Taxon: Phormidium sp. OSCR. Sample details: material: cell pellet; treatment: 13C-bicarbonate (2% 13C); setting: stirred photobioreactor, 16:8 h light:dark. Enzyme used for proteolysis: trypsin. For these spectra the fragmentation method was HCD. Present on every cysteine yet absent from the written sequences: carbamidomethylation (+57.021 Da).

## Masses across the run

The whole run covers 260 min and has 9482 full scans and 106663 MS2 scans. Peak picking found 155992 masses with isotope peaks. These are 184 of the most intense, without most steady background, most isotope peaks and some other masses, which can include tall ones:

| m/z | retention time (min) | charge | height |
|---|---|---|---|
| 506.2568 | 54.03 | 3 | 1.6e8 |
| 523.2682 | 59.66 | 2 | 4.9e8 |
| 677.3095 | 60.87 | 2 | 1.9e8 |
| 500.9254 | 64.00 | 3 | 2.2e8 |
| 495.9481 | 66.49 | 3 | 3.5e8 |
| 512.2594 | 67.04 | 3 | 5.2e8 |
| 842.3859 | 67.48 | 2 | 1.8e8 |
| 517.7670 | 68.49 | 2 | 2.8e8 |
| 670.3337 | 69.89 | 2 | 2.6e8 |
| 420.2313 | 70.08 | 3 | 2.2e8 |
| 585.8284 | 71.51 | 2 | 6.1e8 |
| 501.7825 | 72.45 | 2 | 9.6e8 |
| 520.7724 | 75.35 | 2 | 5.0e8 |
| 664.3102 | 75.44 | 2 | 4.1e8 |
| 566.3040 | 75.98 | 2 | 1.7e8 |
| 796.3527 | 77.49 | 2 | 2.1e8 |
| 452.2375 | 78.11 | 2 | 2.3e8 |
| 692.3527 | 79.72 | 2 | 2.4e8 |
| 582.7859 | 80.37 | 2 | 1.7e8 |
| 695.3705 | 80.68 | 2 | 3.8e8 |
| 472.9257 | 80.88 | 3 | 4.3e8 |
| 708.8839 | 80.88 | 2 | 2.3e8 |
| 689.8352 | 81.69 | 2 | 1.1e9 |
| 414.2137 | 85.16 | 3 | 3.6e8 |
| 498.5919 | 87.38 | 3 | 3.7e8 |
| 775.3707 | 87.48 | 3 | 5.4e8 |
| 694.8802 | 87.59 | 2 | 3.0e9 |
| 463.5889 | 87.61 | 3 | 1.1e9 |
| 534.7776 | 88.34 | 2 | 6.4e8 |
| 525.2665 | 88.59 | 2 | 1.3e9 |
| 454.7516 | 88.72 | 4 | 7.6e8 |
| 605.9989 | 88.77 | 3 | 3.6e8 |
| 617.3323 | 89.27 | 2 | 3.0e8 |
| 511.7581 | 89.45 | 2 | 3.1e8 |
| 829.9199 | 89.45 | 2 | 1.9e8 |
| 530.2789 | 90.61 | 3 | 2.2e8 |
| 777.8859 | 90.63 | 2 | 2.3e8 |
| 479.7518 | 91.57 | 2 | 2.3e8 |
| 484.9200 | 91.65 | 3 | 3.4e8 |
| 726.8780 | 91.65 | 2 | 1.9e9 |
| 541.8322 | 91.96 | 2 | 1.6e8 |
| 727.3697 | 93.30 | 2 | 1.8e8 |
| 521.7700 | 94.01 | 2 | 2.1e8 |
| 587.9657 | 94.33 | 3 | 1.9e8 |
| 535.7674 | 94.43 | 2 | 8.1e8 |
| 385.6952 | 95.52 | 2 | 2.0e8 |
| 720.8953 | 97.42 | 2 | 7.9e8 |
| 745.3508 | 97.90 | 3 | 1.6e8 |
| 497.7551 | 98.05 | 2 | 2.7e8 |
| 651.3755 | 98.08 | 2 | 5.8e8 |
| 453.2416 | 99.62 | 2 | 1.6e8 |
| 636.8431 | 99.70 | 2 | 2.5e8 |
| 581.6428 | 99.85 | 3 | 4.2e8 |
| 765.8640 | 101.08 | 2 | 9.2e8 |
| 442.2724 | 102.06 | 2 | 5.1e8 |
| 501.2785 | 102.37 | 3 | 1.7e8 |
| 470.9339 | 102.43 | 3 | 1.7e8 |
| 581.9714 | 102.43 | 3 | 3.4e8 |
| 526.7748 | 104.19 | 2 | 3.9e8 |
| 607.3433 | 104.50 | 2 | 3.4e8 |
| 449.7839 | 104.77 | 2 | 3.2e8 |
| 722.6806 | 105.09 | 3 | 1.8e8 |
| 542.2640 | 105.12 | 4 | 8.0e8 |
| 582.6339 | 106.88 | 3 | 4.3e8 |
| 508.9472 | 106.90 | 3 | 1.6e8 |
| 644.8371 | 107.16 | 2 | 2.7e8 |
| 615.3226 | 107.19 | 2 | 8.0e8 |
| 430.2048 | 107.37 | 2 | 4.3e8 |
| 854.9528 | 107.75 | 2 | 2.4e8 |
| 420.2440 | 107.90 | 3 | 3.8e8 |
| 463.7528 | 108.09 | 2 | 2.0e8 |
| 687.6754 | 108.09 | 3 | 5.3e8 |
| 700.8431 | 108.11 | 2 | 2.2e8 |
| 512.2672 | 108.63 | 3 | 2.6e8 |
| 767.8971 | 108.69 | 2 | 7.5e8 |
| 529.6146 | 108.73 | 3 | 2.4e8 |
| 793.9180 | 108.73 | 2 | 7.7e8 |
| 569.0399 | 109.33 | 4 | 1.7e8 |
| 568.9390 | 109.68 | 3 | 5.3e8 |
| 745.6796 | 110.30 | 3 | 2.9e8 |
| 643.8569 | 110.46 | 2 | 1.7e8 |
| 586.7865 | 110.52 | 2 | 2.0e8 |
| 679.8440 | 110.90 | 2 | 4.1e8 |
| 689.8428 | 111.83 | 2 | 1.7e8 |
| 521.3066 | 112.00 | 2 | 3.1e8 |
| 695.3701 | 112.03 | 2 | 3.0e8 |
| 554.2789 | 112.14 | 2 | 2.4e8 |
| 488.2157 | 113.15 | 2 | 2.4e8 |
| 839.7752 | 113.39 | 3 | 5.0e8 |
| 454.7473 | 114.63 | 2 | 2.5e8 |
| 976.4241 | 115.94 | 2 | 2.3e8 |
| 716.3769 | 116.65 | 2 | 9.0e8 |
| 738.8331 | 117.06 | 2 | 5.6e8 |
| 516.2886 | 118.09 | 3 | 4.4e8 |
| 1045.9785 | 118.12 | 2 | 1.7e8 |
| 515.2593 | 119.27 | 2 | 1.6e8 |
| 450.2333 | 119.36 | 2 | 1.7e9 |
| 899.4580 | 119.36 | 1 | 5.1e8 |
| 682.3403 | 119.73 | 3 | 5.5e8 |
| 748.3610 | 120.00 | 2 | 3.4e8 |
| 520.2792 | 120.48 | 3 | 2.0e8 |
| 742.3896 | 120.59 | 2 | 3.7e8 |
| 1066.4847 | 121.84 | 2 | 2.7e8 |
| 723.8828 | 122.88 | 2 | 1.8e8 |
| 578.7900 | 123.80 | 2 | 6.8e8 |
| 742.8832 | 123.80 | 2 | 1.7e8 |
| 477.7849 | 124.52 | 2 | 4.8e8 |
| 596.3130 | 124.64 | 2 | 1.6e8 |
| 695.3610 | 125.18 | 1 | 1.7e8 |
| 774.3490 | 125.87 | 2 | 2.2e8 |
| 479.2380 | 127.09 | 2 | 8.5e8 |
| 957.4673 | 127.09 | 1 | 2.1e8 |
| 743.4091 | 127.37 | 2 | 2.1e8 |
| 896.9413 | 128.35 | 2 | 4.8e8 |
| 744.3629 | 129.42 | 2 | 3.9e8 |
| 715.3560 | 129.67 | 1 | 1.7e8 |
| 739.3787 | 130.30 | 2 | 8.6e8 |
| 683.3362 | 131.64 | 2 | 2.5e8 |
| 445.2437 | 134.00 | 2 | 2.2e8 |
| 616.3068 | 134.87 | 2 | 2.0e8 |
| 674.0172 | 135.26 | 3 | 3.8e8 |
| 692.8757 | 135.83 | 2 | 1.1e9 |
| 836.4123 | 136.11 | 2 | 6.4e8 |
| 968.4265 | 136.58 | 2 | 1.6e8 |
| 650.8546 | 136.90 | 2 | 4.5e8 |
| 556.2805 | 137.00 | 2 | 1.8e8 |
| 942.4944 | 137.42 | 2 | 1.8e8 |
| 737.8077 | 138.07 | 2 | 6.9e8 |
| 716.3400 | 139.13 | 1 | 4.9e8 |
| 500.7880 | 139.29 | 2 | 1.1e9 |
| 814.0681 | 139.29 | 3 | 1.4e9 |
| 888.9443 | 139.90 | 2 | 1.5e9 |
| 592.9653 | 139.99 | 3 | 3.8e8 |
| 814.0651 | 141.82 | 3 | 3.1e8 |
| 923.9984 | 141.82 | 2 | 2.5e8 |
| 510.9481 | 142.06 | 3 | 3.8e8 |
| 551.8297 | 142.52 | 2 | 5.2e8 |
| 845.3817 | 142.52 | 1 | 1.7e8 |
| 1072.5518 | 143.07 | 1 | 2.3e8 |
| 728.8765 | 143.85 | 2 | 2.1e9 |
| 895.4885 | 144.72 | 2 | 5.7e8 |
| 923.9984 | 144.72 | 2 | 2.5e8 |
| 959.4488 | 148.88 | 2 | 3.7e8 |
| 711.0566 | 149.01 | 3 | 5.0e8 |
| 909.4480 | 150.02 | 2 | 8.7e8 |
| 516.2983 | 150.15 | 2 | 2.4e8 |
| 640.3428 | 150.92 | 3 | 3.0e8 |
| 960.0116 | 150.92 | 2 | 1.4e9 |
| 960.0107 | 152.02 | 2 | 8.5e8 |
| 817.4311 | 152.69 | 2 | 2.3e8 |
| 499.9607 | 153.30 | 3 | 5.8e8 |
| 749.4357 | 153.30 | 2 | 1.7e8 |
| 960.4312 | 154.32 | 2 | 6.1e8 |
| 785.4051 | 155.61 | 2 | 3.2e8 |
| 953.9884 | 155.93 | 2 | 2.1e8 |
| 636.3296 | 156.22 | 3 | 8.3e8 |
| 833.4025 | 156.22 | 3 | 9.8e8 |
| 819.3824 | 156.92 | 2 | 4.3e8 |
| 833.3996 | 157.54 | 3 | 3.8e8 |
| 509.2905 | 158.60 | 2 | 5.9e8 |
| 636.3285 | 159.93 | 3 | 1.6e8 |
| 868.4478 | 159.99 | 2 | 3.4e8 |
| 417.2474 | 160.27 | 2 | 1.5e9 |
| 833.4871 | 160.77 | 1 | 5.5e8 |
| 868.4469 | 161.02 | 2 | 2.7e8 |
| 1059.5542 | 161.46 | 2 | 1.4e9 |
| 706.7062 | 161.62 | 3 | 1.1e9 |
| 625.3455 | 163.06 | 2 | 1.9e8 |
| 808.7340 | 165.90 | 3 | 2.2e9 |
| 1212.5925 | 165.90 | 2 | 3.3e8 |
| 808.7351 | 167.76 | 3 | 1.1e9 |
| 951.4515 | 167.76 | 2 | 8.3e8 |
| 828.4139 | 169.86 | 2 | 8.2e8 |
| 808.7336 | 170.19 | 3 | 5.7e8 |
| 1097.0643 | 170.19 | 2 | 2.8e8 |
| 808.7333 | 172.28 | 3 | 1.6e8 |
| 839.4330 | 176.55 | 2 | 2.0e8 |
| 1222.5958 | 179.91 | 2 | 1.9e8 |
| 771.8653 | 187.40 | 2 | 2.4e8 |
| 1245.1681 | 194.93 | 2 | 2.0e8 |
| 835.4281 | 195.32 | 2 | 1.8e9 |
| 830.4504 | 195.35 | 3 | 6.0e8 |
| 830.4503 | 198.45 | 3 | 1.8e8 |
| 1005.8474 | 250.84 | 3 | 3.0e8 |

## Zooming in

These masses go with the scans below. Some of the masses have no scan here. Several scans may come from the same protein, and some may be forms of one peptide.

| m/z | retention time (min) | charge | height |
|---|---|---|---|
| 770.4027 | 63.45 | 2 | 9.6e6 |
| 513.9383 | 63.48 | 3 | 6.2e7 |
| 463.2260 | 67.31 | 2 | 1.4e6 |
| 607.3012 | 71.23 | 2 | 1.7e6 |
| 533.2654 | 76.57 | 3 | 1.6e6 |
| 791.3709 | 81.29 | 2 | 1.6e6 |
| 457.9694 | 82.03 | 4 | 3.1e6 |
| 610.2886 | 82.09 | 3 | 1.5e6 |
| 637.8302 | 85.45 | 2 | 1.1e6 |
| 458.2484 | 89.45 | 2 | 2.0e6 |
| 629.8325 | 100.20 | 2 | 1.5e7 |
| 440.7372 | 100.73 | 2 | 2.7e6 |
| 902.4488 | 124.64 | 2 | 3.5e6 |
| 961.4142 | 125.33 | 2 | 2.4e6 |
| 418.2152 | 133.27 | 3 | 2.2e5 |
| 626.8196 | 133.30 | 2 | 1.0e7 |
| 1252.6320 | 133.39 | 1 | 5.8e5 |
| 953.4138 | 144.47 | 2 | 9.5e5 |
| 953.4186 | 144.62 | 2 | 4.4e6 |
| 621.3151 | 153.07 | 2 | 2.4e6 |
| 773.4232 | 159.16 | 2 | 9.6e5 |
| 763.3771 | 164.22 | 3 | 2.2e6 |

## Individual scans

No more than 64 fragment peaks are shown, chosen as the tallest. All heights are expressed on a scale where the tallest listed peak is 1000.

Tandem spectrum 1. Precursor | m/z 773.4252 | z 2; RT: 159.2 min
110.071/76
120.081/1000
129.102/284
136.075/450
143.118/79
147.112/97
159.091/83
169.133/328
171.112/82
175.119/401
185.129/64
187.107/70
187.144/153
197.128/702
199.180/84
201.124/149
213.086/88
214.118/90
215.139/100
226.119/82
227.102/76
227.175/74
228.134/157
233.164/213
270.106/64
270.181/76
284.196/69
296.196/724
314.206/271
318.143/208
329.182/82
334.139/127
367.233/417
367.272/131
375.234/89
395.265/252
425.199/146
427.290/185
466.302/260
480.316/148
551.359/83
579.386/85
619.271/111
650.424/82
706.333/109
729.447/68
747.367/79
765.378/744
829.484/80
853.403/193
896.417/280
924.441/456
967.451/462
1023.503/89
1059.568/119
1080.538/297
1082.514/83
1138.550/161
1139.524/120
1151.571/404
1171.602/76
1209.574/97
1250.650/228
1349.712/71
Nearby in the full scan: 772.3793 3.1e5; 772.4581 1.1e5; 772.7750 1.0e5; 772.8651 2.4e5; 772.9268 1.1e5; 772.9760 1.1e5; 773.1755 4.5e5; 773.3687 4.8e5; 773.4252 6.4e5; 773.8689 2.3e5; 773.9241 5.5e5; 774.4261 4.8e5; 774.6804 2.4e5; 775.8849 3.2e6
Sequence: VPVVAIAMPGSVYDK, 90%
Protein: Glutamine--fructose-6-phosphate aminotransferase [isomerizing] (glmS, A0A1U7IYH7, Phormidium tenue)
Fragment annotation:
147.11: y1+
425.20: y3+
765.38: y7+
896.42: y8+
967.45: y9+
1080.54: y10+
1151.57: y11+
1250.65: y12+
1349.71: y13+
197.13: b2+
296.20: b3+
395.27: b4+
466.30: b5+
579.39: b6+
650.42: b7+
129.10: y1-H2O+
747.37: y7-H2O+
169.13: a2+
367.27: a4+
143.12: int(VA-CO)
171.11: int(VA)
185.13: int(AI)
187.11: int(SV)
270.18: int(VVA)
284.20: int(VAI)
367.23: int(PVVA)
480.32: int(PVVAI)
551.36: int(PVVAIA)
619.27: int(PGSVYD)
136.08: immonium Y

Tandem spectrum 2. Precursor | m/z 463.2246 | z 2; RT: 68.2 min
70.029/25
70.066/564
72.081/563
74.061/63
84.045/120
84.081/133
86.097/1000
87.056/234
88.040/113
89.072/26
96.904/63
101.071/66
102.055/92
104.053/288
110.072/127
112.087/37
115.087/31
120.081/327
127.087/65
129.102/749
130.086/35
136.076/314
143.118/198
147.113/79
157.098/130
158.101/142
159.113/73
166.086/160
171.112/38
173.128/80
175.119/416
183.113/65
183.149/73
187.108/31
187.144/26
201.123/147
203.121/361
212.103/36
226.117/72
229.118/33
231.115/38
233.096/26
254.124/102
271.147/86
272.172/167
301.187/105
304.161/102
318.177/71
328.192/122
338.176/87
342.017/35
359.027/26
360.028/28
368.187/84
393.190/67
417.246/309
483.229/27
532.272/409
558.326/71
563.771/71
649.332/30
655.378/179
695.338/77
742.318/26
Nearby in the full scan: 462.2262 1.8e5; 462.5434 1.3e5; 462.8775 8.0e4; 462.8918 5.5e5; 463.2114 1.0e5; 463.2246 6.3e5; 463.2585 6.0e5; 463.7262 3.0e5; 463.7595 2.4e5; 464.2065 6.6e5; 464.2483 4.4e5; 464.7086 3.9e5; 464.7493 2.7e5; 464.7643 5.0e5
Sequence: MVYDVGGGK, 98%
Fragment annotation:
147.11: y1+
318.18: y4+
417.25: y5+
532.27: y6+
695.34: y7+
231.12: b2+
129.10: y1-H2O+
130.09: y1-NH3+
187.11: y2-NH3+
203.12: a2+
72.08: immonium V
84.08: immonium K-NH3
88.04: immonium D
104.05: immonium M
136.08: immonium Y

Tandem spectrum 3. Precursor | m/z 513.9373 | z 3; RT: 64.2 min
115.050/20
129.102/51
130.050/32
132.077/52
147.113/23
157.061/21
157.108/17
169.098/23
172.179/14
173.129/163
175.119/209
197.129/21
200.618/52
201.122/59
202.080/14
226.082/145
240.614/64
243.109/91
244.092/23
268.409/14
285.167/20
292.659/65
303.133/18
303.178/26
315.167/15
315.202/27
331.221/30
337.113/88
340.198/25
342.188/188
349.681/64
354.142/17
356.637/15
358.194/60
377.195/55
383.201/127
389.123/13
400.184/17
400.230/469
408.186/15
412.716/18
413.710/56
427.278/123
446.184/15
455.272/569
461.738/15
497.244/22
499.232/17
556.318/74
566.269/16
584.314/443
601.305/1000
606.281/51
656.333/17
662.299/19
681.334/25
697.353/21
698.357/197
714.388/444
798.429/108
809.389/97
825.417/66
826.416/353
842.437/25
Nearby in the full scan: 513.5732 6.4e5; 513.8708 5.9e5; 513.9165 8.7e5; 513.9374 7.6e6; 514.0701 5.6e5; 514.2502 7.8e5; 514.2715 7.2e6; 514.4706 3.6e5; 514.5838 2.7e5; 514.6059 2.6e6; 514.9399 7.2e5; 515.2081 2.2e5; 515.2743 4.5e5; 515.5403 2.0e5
Sequence: RGAGIENQLSNPGAR, 99%
Fragment annotation:
175.12: y1+
303.18: y3+
400.23: y4+
200.62: y4++
601.31: y6+
714.39: y7+
285.17: b3+
342.19: b4+
455.27: b5+
584.31: b6+
292.66: b6++
698.36: b7+
349.68: b7++
826.42: b8+
413.71: b8++
157.11: y1-H2O+
383.20: y4-NH3+
497.24: y5-NH3+
825.42: y8-NH3+
681.33: b7-NH3+
809.39: b8-NH3+
461.74: b9-NH3++
427.28: a5+
556.32: a6+
173.13: int(LS-CO)
201.12: int(LS)
202.08: int(SN)
226.08: int(EN-H2O)
243.11: int(NQ)
244.09: int(EN)
315.17: int(LSN)

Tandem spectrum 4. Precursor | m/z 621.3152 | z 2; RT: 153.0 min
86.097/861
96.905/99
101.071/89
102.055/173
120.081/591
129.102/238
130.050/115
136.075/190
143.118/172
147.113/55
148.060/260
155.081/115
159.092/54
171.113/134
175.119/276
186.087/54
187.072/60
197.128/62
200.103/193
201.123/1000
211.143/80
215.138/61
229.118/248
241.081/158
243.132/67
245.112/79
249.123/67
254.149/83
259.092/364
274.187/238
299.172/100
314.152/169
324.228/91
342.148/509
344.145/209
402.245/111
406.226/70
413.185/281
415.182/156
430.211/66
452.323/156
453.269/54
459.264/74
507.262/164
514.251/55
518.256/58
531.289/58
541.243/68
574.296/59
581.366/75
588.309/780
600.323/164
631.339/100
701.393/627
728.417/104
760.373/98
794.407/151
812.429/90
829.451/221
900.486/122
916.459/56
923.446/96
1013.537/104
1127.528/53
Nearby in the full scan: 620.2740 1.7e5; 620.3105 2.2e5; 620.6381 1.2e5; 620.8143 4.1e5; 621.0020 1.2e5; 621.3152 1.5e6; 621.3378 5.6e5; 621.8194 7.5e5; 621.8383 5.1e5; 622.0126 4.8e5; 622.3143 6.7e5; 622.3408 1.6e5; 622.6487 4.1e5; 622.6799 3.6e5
Sequence: [Gln->pyro-Glu]-QMVAQLGENIR, 90%
Fragment annotation:
175.12: y1+
402.25: y3+
531.29: y4+
588.31: y5+
701.39: y6+
829.45: y7+
900.49: y8+
342.15: b3+
413.19: b4+
541.24: b5+
812.43: y7-NH3+
406.23: y7-H2O++
314.15: a3+
299.17: int(VAQ)
430.21: int(MVAQ)
86.10: immonium L/I
101.07: immonium Q
102.06: immonium E

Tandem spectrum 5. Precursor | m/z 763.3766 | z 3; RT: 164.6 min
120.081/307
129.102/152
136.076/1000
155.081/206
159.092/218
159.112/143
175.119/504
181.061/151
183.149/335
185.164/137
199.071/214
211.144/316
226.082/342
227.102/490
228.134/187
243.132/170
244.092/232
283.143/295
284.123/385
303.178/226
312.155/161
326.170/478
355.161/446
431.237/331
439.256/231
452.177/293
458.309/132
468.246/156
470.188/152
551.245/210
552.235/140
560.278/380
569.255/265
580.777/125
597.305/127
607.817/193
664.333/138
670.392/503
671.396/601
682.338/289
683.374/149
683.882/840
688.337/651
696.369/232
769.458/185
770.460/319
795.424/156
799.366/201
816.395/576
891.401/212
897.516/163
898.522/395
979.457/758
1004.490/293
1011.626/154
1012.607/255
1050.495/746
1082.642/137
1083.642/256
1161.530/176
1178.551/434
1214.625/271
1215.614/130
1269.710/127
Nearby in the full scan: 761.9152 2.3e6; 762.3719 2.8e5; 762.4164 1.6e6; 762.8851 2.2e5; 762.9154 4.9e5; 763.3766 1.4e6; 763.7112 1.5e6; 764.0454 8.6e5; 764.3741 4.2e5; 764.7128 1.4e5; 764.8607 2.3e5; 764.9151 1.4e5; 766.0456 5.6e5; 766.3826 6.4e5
Sequence: ENPEVILESVQAYQQEQQR, 99%
Fragment annotation:
175.12: y1+
303.18: y2+
431.24: y3+
560.28: y4+
688.34: y5+
816.40: y6+
979.46: y7+
1050.50: y8+
1178.55: y9+
244.09: b2+
470.19: b4+
569.26: b5+
682.34: b6+
795.42: b7+
799.37: y6-NH3+
1161.53: y9-NH3+
580.78: y9-H2O++
226.08: b2-H2O+
452.18: b4-H2O+
551.25: b5-H2O+
552.24: b5-NH3+
664.33: b6-H2O+
227.10: int(PE)
228.13: int(VQ)
243.13: int(LE)
326.17: int(PEV)
439.26: int(PEVI)
136.08: immonium Y

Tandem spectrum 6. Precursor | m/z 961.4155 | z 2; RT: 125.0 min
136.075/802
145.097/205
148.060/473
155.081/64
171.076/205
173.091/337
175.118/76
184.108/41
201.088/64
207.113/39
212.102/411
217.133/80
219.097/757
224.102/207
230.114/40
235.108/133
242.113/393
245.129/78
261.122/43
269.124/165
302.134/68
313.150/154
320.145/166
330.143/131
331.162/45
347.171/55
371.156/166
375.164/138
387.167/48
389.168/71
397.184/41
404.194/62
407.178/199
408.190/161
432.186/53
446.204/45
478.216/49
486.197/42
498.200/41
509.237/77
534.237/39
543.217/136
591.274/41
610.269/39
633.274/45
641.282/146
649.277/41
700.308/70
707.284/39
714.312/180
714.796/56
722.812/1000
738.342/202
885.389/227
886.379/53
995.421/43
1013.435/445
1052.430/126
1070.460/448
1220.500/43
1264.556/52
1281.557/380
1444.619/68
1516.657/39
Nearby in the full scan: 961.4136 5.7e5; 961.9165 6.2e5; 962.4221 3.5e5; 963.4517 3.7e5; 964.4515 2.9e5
Sequence: FPYTTQM[Oxidation]QGPNYASTAE, 99%
Fragment annotation:
148.06: y1+
219.10: y2+
320.15: y3+
407.18: y4+
478.22: y5+
641.28: y6+
245.13: b2+
408.19: b3+
509.24: b4+
738.34: b6+
885.39: b7+
1013.44: b8+
1070.46: b9+
1281.56: b11+
1444.62: b12+
201.09: y2-H2O+
302.13: y3-H2O+
389.17: y4-H2O+
995.42: b8-H2O+
217.13: a2+
145.10: int(TA-CO)
155.08: int(GP)
173.09: int(TA)
184.11: int(PN-CO)
207.11: int(YA-CO)
212.10: int(PN)
230.11: int(TQ)
235.11: int(YA)
261.12: int(PY)
269.12: int(GPN)
313.15: int(TTQ-H2O)
331.16: int(TTQ)
375.16: int(PNY)
397.18: int(QGPN)
432.19: int(GPNY)
446.20: int(PNYA)
591.27: int(PYTTQ)
136.08: immonium Y

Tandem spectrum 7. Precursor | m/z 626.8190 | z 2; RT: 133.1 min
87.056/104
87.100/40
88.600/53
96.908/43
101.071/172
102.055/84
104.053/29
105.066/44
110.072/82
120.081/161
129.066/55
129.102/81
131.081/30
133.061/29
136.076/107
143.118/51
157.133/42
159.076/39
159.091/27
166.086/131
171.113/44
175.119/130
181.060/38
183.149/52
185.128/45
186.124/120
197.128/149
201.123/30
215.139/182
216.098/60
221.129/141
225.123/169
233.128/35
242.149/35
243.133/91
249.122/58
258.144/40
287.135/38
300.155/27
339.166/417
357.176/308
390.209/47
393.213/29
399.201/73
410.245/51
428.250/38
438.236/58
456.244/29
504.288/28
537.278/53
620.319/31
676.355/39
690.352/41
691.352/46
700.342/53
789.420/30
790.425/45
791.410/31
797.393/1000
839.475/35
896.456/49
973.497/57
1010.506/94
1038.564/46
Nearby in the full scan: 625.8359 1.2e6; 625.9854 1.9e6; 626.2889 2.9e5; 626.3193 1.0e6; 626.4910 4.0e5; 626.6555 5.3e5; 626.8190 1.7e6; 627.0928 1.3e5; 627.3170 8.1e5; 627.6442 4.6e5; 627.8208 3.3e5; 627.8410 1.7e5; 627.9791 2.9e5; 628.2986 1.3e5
Sequence: ELNVPYFSQR, 99%
Protein: Peptidase C39-like domain-containing protein (Osc7112_5698, K9VPN6, Phormidium nigroviride)
Fragment annotation:
175.12: y1+
390.21: y3+
537.28: y4+
700.34: y5+
797.39: y6+
399.20: y6++
896.46: y7+
1010.51: y8+
243.13: b2+
357.18: b3+
456.24: b4+
225.12: b2-H2O+
339.17: b3-H2O+
438.24: b4-H2O+
102.06: a1+
215.14: a2+
428.25: a4+
197.13: int(VP)
216.10: int(SQ)
87.06: immonium N
101.07: immonium Q
120.08: immonium F
136.08: immonium Y

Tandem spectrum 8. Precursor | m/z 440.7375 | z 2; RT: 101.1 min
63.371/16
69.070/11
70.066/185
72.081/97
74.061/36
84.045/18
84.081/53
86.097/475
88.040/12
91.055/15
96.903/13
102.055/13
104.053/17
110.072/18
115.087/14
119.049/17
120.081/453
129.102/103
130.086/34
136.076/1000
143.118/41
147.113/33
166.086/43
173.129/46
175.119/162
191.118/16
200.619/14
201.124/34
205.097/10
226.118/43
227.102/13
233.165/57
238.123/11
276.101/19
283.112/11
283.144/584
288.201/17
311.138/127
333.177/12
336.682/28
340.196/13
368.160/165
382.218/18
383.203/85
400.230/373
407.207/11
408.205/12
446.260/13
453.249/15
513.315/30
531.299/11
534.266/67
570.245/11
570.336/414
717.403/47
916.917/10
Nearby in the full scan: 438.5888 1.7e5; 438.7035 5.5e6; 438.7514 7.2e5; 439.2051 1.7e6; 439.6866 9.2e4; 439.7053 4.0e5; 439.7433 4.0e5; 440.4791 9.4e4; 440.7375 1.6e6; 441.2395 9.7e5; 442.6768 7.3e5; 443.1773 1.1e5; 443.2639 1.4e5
Sequence: YFGIPQR, 99%
Fragment annotation:
175.12: y1+
400.23: y3+
513.32: y4+
570.34: y5+
717.40: y6+
311.14: b2+
368.16: b3+
382.22: y3-H2O+
383.20: y3-NH3+
283.14: a2+
205.10: int(FG)
226.12: int(PQ)
70.07: immonium P
84.05: immonium Q-NH3
86.10: immonium L/I
120.08: immonium F
136.08: immonium Y

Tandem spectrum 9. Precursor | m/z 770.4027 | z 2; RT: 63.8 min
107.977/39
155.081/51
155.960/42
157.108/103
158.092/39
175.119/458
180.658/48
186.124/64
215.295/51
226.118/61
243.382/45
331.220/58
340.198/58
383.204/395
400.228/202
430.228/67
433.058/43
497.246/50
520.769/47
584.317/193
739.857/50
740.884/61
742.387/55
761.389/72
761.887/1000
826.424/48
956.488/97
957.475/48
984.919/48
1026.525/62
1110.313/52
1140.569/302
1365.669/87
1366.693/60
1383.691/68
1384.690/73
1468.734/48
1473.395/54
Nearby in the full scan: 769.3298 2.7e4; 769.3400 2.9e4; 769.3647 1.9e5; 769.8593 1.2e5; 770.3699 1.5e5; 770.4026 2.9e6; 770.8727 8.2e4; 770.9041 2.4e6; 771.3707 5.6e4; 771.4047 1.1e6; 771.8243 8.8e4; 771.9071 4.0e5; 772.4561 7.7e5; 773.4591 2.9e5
The same neutral mass as scan 3, at another charge and at about the same time. The peaks in common include that scan's b6+, b8+, y1+ and y4+.
Sequence: RGAGIENQLSNPGAR, 90%
Fragment annotation:
175.12: y1+
400.23: y4+
956.49: y9+
1383.69: y14+
584.32: b6+
826.42: b8+
1026.53: b10+
1140.57: b11+
1365.67: b14+
157.11: y1-H2O+
158.09: y1-NH3+
383.20: y4-NH3+
497.25: y5-NH3+
761.39: precursor-H2O++
761.89: precursor-NH3++
155.08: int(PG)
226.12: int(PGA)
1384.69: y14+ isotope

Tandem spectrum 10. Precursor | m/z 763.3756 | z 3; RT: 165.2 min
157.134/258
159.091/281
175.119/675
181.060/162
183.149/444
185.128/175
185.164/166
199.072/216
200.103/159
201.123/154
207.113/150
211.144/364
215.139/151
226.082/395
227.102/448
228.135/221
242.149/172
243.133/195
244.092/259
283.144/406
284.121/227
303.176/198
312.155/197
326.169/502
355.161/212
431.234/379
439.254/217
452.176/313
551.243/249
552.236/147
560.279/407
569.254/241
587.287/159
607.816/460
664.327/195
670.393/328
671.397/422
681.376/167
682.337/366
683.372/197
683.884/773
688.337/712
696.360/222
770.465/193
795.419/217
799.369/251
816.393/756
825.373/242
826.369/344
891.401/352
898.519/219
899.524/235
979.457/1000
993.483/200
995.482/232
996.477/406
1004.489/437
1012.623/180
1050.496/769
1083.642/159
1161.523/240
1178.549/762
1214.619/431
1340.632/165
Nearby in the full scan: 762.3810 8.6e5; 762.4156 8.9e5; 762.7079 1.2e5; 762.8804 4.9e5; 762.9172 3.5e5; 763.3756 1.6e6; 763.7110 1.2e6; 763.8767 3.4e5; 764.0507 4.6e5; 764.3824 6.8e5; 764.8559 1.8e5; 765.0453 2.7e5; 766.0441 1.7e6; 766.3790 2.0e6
The same precursor as scan 5. The peaks in common include scan 5's y2+, y3+, y4+, y5+, y6+, y7+, y8+ and y9+.
Sequence: ENPEVILESVQAYQQEQQR, 99%
Fragment annotation:
175.12: y1+
303.18: y2+
431.23: y3+
560.28: y4+
688.34: y5+
816.39: y6+
979.46: y7+
1050.50: y8+
1178.55: y9+
244.09: b2+
569.25: b5+
682.34: b6+
795.42: b7+
799.37: y6-NH3+
1161.52: y9-NH3+
226.08: b2-H2O+
452.18: b4-H2O+
551.24: b5-H2O+
664.33: b6-H2O+
993.48: b9-H2O+
200.10: int(QA)
215.14: int(LE-CO)
227.10: int(PE)
228.14: int(VQ)
243.13: int(LE)
326.17: int(PEV)
439.25: int(PEVI)
681.38: int(PEVILE)

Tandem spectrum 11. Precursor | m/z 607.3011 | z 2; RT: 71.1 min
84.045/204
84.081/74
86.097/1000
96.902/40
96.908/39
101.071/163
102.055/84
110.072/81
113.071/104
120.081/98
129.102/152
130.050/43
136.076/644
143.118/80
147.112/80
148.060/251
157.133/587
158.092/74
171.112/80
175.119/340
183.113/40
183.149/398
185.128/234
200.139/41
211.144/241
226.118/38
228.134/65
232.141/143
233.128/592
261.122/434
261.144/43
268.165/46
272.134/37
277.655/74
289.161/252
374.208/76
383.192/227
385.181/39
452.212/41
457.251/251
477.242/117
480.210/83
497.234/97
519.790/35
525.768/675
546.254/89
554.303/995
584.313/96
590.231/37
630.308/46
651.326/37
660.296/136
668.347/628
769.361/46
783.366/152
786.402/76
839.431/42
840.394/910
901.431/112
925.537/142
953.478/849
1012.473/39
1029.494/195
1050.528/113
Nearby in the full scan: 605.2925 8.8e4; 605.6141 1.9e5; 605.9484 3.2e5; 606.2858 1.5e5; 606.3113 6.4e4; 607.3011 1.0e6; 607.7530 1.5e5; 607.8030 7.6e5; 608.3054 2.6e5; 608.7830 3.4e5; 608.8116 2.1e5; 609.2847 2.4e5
Sequence: YPLGDNPPRGQ, 99%
Fragment annotation:
457.25: y4+
554.30: y5+
277.66: y5++
668.35: y6+
783.37: y7+
840.39: y8+
953.48: y9+
477.24: y9++
1050.53: y10+
525.77: y10++
261.12: b2+
374.21: b3+
546.25: b5+
660.30: b6+
130.05: y1-NH3+
651.33: y6-NH3+
233.13: a2+
143.12: int(LG-CO)
171.11: int(LG)
183.15: int(PL-CO)
211.14: int(PL)
268.17: int(PLG)
383.19: int(PLGD)
497.23: int(PLGDN)
84.05: immonium Q-NH3
86.10: immonium L/I
101.07: immonium Q
136.08: immonium Y

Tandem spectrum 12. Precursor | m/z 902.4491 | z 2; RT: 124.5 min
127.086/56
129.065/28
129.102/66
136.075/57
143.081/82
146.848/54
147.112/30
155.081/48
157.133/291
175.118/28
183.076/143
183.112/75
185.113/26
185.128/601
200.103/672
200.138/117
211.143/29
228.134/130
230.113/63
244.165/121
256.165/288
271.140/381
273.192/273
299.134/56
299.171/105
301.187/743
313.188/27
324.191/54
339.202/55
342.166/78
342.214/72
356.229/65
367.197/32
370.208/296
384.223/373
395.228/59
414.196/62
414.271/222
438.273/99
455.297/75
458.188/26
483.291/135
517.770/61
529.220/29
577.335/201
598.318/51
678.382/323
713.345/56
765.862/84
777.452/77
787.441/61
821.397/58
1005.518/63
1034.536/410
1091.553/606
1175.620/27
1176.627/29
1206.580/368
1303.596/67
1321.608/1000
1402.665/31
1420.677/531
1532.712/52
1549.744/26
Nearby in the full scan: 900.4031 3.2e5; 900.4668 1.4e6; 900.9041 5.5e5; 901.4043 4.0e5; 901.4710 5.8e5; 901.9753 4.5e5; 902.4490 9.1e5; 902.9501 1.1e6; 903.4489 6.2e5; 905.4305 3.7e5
Sequence: IAAQVDDGPCVTYIGPK, 99%
Fragment annotation:
147.11: y1+
244.17: y2+
301.19: y3+
414.27: y4+
577.34: y5+
678.38: y6+
777.45: y7+
1034.54: y9+
517.77: y9++
1091.55: y10+
1206.58: y11+
1321.61: y12+
1420.68: y13+
185.13: b2+
256.17: b3+
384.22: b4+
483.29: b5+
598.32: b6+
713.35: b7+
129.10: y1-H2O+
1303.60: y12-H2O+
1402.67: y13-H2O+
765.86: y14-H2O++
367.20: b4-NH3+
157.13: a2+
356.23: a4+
455.30: a5+
127.09: int(GP-CO)
143.08: int(AA)
155.08: int(GP)
200.10: int(AQ)
200.14: int(QV-CO)
228.13: int(QV)
271.14: int(AAQ)
299.17: int(AQV)
370.21: int(AAQV)
414.20: int(AQVD)
458.19: int(QVDD)
136.08: immonium Y

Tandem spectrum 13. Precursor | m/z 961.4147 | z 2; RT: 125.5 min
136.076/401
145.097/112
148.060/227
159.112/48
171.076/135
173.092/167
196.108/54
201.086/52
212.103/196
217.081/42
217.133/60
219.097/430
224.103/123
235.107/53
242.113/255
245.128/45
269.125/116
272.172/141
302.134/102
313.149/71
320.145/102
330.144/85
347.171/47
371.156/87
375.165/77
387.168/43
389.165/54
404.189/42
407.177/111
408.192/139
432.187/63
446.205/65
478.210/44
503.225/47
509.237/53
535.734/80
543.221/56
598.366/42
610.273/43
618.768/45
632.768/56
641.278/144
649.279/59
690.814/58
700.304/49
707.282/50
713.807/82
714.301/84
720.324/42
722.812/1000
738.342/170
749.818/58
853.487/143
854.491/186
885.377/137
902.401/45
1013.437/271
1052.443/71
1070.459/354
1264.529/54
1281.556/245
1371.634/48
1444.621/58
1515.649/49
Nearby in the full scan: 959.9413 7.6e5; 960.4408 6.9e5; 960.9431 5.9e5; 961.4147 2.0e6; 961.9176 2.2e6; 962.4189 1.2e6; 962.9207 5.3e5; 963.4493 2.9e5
The same precursor as scan 6. Recurring here: that scan's b11+, b12+, y1+, y2+, y3+, y4+, y5+ and y6+.
Sequence: FPYTTQM[Oxidation]QGPNYASTAE, 98%
Fragment annotation:
148.06: y1+
219.10: y2+
320.15: y3+
407.18: y4+
478.21: y5+
641.28: y6+
245.13: b2+
408.19: b3+
509.24: b4+
738.34: b6+
885.38: b7+
1013.44: b8+
1070.46: b9+
1281.56: b11+
1444.62: b12+
1515.65: b13+
201.09: y2-H2O+
302.13: y3-H2O+
389.17: y4-H2O+
1052.44: b9-H2O+
1264.53: b11-NH3+
217.13: a2+
145.10: int(TA-CO)
173.09: int(TA)
212.10: int(PN)
235.11: int(YA)
269.13: int(GPN)
375.17: int(PNY)
432.19: int(GPNY)
446.21: int(PNYA)
136.08: immonium Y

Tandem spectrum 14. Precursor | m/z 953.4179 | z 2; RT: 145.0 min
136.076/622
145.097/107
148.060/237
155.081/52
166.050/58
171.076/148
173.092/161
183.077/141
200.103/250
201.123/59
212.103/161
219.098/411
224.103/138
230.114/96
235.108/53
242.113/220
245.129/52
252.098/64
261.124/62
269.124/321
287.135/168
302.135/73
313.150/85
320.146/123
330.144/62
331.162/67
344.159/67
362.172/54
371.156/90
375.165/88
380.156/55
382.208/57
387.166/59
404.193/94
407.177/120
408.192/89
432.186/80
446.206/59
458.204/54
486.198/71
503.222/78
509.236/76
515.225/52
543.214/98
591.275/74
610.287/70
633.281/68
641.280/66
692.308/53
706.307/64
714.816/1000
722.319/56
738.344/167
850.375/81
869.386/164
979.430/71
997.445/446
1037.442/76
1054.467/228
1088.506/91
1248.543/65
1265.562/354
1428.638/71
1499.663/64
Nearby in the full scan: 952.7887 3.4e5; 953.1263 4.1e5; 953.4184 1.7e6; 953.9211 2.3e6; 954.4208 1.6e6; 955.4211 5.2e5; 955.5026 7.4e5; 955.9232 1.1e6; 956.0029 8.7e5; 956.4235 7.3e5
Compared with scan 13, the neutral mass is about 15.99 Da lighter. Recurring here: that scan's b3+, b4+, b6+, y1+, y2+, y3+, y4+ and y6+. Moved by the same mass: scan 13's b7+ to 869.39, b8+ to 997.45, b9+ to 1054.47, b11+ to 1265.56, b13+ to 1499.66.
Sequence: FPYTTQMQGPNYASTAE, 95%
Fragment annotation:
148.06: y1+
219.10: y2+
320.15: y3+
407.18: y4+
641.28: y6+
245.13: b2+
408.19: b3+
509.24: b4+
610.29: b5+
738.34: b6+
869.39: b7+
997.45: b8+
1054.47: b9+
1265.56: b11+
1499.66: b13+
302.14: y3-H2O+
979.43: b8-H2O+
1248.54: b11-NH3+
145.10: int(TA-CO)
155.08: int(GP)
173.09: int(TA)
212.10: int(PN)
230.11: int(TQ)
235.11: int(YA)
261.12: int(PY)
269.12: int(GPN)
313.15: int(TTQ-H2O)
331.16: int(TTQ)
344.16: int(PYT-H2O)
362.17: int(PYT)
375.17: int(PNY)
432.19: int(GPNY)
446.21: int(PNYA)
591.28: int(PYTTQ)
722.32: int(PYTTQM)
136.08: immonium Y

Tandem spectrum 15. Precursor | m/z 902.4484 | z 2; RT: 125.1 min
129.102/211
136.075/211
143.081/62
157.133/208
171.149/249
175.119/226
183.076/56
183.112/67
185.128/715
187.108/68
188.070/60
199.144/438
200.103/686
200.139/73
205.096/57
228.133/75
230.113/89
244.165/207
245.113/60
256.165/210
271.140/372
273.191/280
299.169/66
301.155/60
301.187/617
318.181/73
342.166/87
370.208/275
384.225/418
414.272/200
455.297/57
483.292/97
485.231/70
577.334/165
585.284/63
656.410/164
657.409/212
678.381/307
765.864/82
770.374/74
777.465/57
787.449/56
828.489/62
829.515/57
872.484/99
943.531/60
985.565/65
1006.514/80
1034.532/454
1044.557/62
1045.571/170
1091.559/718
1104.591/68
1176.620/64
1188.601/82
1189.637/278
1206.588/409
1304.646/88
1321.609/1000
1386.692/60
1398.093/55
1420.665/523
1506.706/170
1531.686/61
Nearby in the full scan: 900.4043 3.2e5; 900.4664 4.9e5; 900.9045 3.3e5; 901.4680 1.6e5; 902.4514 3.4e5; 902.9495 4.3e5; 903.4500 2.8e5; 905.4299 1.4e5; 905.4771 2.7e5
Same precursor as scan 12. Shared peaks include scan 12's y4+, y5+, y6+, y9+, y10+, y11+, y12+ and y13+.
Sequence: IAAQVDDGPCVTYIGPK, 99%
Fragment annotation:
244.17: y2+
301.19: y3+
414.27: y4+
577.33: y5+
678.38: y6+
1034.53: y9+
1091.56: y10+
1206.59: y11+
1321.61: y12+
1420.67: y13+
185.13: b2+
256.17: b3+
384.23: b4+
483.29: b5+
770.37: b8+
129.10: y1-H2O+
765.86: y14-H2O++
157.13: a2+
455.30: a5+
143.08: int(AA)
200.10: int(AQ)
200.14: int(QV-CO)
228.13: int(QV)
271.14: int(AAQ)
299.17: int(AQV)
370.21: int(AAQV)
136.08: immonium Y

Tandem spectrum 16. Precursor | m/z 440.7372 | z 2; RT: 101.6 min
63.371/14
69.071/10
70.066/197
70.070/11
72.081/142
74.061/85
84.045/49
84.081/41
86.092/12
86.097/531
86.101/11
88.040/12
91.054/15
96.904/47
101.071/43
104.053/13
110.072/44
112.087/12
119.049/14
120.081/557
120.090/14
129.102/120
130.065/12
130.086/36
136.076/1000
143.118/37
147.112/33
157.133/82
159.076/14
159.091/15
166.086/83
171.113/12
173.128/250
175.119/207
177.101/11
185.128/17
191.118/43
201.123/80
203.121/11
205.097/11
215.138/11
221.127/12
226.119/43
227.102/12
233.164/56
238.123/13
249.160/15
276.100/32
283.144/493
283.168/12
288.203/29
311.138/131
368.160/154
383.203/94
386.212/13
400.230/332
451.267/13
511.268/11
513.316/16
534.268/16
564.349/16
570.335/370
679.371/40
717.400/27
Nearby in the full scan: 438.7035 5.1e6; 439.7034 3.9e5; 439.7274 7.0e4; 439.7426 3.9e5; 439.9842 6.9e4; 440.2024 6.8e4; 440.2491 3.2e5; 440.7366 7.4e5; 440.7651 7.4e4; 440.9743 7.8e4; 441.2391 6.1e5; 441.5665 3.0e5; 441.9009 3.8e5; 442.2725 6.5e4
The same precursor as scan 8. The peaks in common include scan 8's b2+, b3+, y1+, y3+, y4+, y5+ and y6+.
Sequence: YFGIPQR, 95%
Fragment annotation:
175.12: y1+
400.23: y3+
513.32: y4+
570.34: y5+
717.40: y6+
311.14: b2+
368.16: b3+
383.20: y3-NH3+
283.14: a2+
143.12: int(GI-CO)
171.11: int(GI)
177.10: int(FG-CO)
205.10: int(FG)
226.12: int(PQ)
70.07: immonium P
84.05: immonium Q-NH3
86.10: immonium L/I
101.07: immonium Q
112.09: immonium R-NH3
120.08: immonium F
136.08: immonium Y

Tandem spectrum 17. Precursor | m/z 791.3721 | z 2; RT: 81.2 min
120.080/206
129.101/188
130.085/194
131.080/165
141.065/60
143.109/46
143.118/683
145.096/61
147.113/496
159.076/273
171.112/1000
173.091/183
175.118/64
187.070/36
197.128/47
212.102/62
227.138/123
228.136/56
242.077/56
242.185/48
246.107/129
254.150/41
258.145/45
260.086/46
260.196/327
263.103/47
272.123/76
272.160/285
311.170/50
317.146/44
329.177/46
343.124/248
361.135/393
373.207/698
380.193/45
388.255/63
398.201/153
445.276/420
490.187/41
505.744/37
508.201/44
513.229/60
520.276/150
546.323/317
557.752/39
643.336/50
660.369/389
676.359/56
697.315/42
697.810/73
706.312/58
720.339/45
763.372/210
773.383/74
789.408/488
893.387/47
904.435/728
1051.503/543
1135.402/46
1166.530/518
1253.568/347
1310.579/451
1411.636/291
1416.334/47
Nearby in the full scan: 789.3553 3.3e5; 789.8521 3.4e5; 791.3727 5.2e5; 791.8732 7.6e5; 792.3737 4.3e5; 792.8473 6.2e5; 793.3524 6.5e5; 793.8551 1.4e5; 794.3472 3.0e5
Sequence: VATGSDFDENTGQIK, 99%
Fragment annotation:
147.11: y1+
260.20: y2+
388.26: y3+
445.28: y4+
546.32: y5+
660.37: y6+
789.41: y7+
904.44: y8+
1051.50: y9+
1166.53: y10+
1253.57: y11+
1310.58: y12+
1411.64: y13+
706.31: y13++
171.11: b2+
272.16: b3+
129.10: y1-H2O+
130.09: y1-NH3+
242.19: y2-H2O+
643.34: y6-NH3+
697.32: y13-H2O++
697.81: y13-NH3++
254.15: b3-H2O+
311.17: b4-H2O+
398.20: b5-H2O+
513.23: b6-H2O+
143.12: a2+
131.08: int(TG-CO)
141.07: int(TG-H2O)
145.10: int(AT-CO)
159.08: int(TG)
173.09: int(AT)
242.08: int(GSD-H2O)
246.11: int(TGS)
260.09: int(GSD)
263.10: int(DF)
317.15: int(ATGS)
361.14: int(TGSD)
120.08: immonium F

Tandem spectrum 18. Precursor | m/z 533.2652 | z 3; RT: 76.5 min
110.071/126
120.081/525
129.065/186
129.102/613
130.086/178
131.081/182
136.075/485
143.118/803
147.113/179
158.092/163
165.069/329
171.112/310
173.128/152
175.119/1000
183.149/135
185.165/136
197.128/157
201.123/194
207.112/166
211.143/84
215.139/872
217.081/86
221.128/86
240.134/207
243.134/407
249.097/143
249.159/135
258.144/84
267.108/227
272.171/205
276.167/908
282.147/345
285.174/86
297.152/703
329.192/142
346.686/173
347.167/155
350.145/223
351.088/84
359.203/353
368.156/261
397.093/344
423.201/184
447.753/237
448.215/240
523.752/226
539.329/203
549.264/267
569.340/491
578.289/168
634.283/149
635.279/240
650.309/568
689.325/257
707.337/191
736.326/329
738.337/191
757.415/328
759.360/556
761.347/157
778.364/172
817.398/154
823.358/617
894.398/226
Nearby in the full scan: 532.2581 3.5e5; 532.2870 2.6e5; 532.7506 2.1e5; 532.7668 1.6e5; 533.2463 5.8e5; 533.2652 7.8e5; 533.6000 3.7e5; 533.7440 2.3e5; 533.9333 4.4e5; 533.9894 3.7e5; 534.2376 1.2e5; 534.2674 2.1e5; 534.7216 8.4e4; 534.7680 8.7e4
Sequence: EHTPIELQTTTGDR, 99%
Fragment annotation:
175.12: y1+
347.17: y3+
448.22: y4+
549.26: y5+
650.31: y6+
778.36: y7+
267.11: b2+
368.16: b3+
578.29: b5+
707.34: b6+
158.09: y1-NH3+
761.35: y7-NH3+
249.10: b2-H2O+
350.15: b3-H2O+
689.33: b6-H2O+
110.07: immonium H

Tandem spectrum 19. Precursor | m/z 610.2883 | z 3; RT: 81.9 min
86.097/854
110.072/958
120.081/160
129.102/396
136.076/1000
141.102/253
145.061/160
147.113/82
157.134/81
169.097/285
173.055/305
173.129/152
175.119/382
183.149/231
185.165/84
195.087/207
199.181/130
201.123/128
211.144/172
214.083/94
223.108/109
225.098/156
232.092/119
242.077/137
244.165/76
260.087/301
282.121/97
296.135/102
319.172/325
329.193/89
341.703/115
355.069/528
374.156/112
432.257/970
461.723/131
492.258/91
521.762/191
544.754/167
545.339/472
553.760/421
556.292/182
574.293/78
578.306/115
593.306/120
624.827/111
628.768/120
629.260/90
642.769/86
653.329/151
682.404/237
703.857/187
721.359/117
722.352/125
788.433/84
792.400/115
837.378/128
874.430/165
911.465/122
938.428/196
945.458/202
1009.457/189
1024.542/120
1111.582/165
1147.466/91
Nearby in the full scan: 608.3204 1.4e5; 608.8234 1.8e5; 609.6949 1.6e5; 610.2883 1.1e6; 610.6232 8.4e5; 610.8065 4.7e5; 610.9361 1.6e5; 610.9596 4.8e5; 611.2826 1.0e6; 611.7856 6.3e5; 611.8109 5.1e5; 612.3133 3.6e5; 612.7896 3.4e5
Sequence: DGSYTGHSLNDHILGSR, 99%
Fragment annotation:
175.12: y1+
319.17: y3+
432.26: y4+
545.34: y5+
682.40: y6+
341.70: y6++
911.47: y8+
1024.54: y9+
1111.58: y10+
556.29: y10++
624.83: y11++
653.33: y12++
703.86: y13++
173.06: b2+
260.09: b3+
1147.47: b11+
642.77: b12++
242.08: b3-H2O+
145.06: a2+
232.09: a3+
173.13: int(SL-CO)
195.09: int(GH)
201.12: int(SL)
225.10: int(HS)
282.12: int(GHS)
296.14: int(TGH)
86.10: immonium L/I
110.07: immonium H
136.08: immonium Y

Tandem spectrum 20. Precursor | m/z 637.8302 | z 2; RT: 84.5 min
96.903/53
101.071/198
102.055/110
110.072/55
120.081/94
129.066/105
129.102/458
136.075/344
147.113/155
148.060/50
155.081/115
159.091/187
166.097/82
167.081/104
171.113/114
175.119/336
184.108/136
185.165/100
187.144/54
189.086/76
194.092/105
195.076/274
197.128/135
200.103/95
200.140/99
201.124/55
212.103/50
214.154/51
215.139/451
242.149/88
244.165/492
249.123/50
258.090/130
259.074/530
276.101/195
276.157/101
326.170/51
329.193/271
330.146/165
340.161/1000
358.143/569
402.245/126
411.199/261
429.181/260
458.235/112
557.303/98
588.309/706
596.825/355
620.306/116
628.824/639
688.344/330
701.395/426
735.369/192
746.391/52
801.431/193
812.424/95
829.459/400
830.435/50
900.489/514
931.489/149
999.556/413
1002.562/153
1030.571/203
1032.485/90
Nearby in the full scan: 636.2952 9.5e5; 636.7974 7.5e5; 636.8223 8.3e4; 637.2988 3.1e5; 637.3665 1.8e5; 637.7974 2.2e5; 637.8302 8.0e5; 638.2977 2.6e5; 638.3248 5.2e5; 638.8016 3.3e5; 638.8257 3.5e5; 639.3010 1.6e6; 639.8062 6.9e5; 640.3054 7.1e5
Relative to scan 4, this peptide measures about 33.03 Da heavier. Recurring here: that scan's y1+, y3+, y5+, y6+, y7+ and y8+.
Sequence: QM[Oxidation]VAQLGENIR, 99%
Fragment annotation:
175.12: y1+
402.25: y3+
588.31: y5+
701.40: y6+
829.46: y7+
900.49: y8+
999.56: y9+
276.10: b2+
812.42: y7-NH3+
212.10: b2-CH4SO+
258.09: b2-H2O+
259.07: b2-NH3+
358.14: b3-NH3+
429.18: b4-NH3+
101.07: a1+
628.82: precursor-H2O++
171.11: int(VA)
200.10: int(AQ)
214.15: int(QL-CO)
242.15: int(QL)
102.06: immonium E

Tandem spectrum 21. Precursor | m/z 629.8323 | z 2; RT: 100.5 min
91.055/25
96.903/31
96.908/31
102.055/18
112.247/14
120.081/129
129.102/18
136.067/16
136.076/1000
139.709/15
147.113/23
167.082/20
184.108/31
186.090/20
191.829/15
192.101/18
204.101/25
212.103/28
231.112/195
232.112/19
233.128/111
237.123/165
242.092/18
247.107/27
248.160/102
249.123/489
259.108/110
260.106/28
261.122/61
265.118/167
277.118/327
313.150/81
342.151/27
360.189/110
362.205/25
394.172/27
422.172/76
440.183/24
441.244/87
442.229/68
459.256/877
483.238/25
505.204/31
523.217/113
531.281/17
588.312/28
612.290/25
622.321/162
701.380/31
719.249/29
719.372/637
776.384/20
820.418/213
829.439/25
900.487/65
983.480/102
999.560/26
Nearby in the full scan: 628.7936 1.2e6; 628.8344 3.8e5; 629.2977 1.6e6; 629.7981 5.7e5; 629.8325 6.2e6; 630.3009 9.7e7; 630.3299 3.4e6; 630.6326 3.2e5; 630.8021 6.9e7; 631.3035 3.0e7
Against scan 20, this peptide measures about 16.00 Da lighter. Recurring here: that scan's y5+, y8+ and y9+. Moved by the same mass: scan 20's b2+ to 260.11.
Sequence: QMVAQLGENIR, 90%
Fragment annotation:
531.28: y4+
588.31: y5+
829.44: y7+
900.49: y8+
999.56: y9+
260.11: b2+
442.23: y8-NH3++
242.09: b2-H2O+
342.15: b3-NH3+
232.11: a2+
102.06: immonium E
Apparently also in the isolation window: EFYTPYPNTK [z=2] - y1+ 147.11, y2+ 248.16, b2+ 277.12, y3+ 362.21, b3+ 440.18, y4+ 459.26, y5+ 622.32, y6+ 719.37, y7+ 820.42, y8+ 983.48

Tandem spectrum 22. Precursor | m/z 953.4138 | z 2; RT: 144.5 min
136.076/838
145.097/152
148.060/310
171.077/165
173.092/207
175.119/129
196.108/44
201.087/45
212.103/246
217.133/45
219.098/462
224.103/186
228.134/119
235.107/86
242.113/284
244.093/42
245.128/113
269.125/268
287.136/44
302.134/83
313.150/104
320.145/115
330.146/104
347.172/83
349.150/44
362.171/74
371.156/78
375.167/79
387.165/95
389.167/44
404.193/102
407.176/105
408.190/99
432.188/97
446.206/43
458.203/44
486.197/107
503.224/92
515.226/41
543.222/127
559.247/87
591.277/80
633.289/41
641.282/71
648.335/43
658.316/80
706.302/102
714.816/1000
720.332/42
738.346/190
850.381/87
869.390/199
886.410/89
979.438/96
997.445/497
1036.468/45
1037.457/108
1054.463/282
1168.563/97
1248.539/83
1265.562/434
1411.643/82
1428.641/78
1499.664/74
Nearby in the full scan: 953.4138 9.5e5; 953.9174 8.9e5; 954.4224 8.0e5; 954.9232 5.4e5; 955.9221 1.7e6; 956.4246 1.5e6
Same precursor as scan 14. The peaks in common include scan 14's b9+, b11+, b13+, y1+, y2+, y3+, y4+ and y6+.
Sequence: FPYTTQMQGPNYASTAE, 90%
Fragment annotation:
148.06: y1+
219.10: y2+
320.15: y3+
407.18: y4+
641.28: y6+
1037.46: y10+
245.13: b2+
408.19: b3+
738.35: b6+
869.39: b7+
997.45: b8+
1054.46: b9+
1265.56: b11+
1499.66: b13+
201.09: y2-H2O+
302.13: y3-H2O+
389.17: y4-H2O+
720.33: b6-H2O+
979.44: b8-H2O+
1248.54: b11-NH3+
217.13: a2+
145.10: int(TA-CO)
173.09: int(TA)
212.10: int(PN)
235.11: int(YA)
269.13: int(GPN)
349.15: int(NYA)
362.17: int(PYT)
375.17: int(PNY)
432.19: int(GPNY)
446.21: int(PNYA)
591.28: int(PYTTQ)
136.08: immonium Y

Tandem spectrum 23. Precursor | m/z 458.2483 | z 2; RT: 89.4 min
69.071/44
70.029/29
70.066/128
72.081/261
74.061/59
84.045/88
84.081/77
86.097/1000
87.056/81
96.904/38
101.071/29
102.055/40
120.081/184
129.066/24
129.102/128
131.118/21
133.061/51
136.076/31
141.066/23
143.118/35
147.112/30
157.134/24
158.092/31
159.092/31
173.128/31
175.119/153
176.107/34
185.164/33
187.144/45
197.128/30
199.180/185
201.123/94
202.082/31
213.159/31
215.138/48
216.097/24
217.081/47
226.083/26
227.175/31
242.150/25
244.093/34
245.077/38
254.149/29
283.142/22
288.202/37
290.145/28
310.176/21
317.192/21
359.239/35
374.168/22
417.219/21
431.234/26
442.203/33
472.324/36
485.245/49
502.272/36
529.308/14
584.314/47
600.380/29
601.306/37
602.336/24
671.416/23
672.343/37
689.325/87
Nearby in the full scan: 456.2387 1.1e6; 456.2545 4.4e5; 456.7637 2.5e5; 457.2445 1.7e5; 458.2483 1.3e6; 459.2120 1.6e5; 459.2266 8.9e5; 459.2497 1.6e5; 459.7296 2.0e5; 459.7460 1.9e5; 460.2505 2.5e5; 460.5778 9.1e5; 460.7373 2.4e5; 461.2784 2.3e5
Sequence: unknown

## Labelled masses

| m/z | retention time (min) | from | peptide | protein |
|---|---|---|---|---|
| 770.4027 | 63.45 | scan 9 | RGAGIENQLSNPGAR | - |
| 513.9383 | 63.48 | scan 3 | RGAGIENQLSNPGAR | - |
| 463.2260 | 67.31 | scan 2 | MVYDVGGGK | - |
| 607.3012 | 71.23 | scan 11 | YPLGDNPPRGQ | - |
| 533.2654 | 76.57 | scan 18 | EHTPIELQTTTGDR | - |
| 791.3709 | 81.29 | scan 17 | VATGSDFDENTGQIK | - |
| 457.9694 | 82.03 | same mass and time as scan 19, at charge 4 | DGSYTGHSLNDHILGSR | - |
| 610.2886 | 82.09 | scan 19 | DGSYTGHSLNDHILGSR | - |
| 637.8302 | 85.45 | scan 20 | QM[Oxidation]VAQLGENIR | - |
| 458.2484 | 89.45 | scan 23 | not assigned | - |
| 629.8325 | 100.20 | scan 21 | QMVAQLGENIR | - |
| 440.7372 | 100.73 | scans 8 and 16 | YFGIPQR | - |
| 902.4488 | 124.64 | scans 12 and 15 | IAAQVDDGPCVTYIGPK | - |
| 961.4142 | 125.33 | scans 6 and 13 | FPYTTQM[Oxidation]QGPNYASTAE | - |
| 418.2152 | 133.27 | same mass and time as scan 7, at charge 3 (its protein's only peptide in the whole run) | ELNVPYFSQR | Peptidase C39-like domain-containing protein (K9VPN6) (rests on one peptide) |
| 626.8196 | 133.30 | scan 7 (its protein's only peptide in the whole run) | ELNVPYFSQR | Peptidase C39-like domain-containing protein (K9VPN6) (rests on one peptide) |
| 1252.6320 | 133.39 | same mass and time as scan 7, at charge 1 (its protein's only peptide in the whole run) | ELNVPYFSQR | Peptidase C39-like domain-containing protein (K9VPN6) (rests on one peptide) |
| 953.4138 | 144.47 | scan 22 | FPYTTQMQGPNYASTAE | - |
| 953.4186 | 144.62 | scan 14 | FPYTTQMQGPNYASTAE | - |
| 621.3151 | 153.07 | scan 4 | [Gln->pyro-Glu]-QMVAQLGENIR | - |
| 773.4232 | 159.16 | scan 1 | VPVVAIAMPGSVYDK | glmS |
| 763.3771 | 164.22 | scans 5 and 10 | ENPEVILESVQAYQQEQQR | - |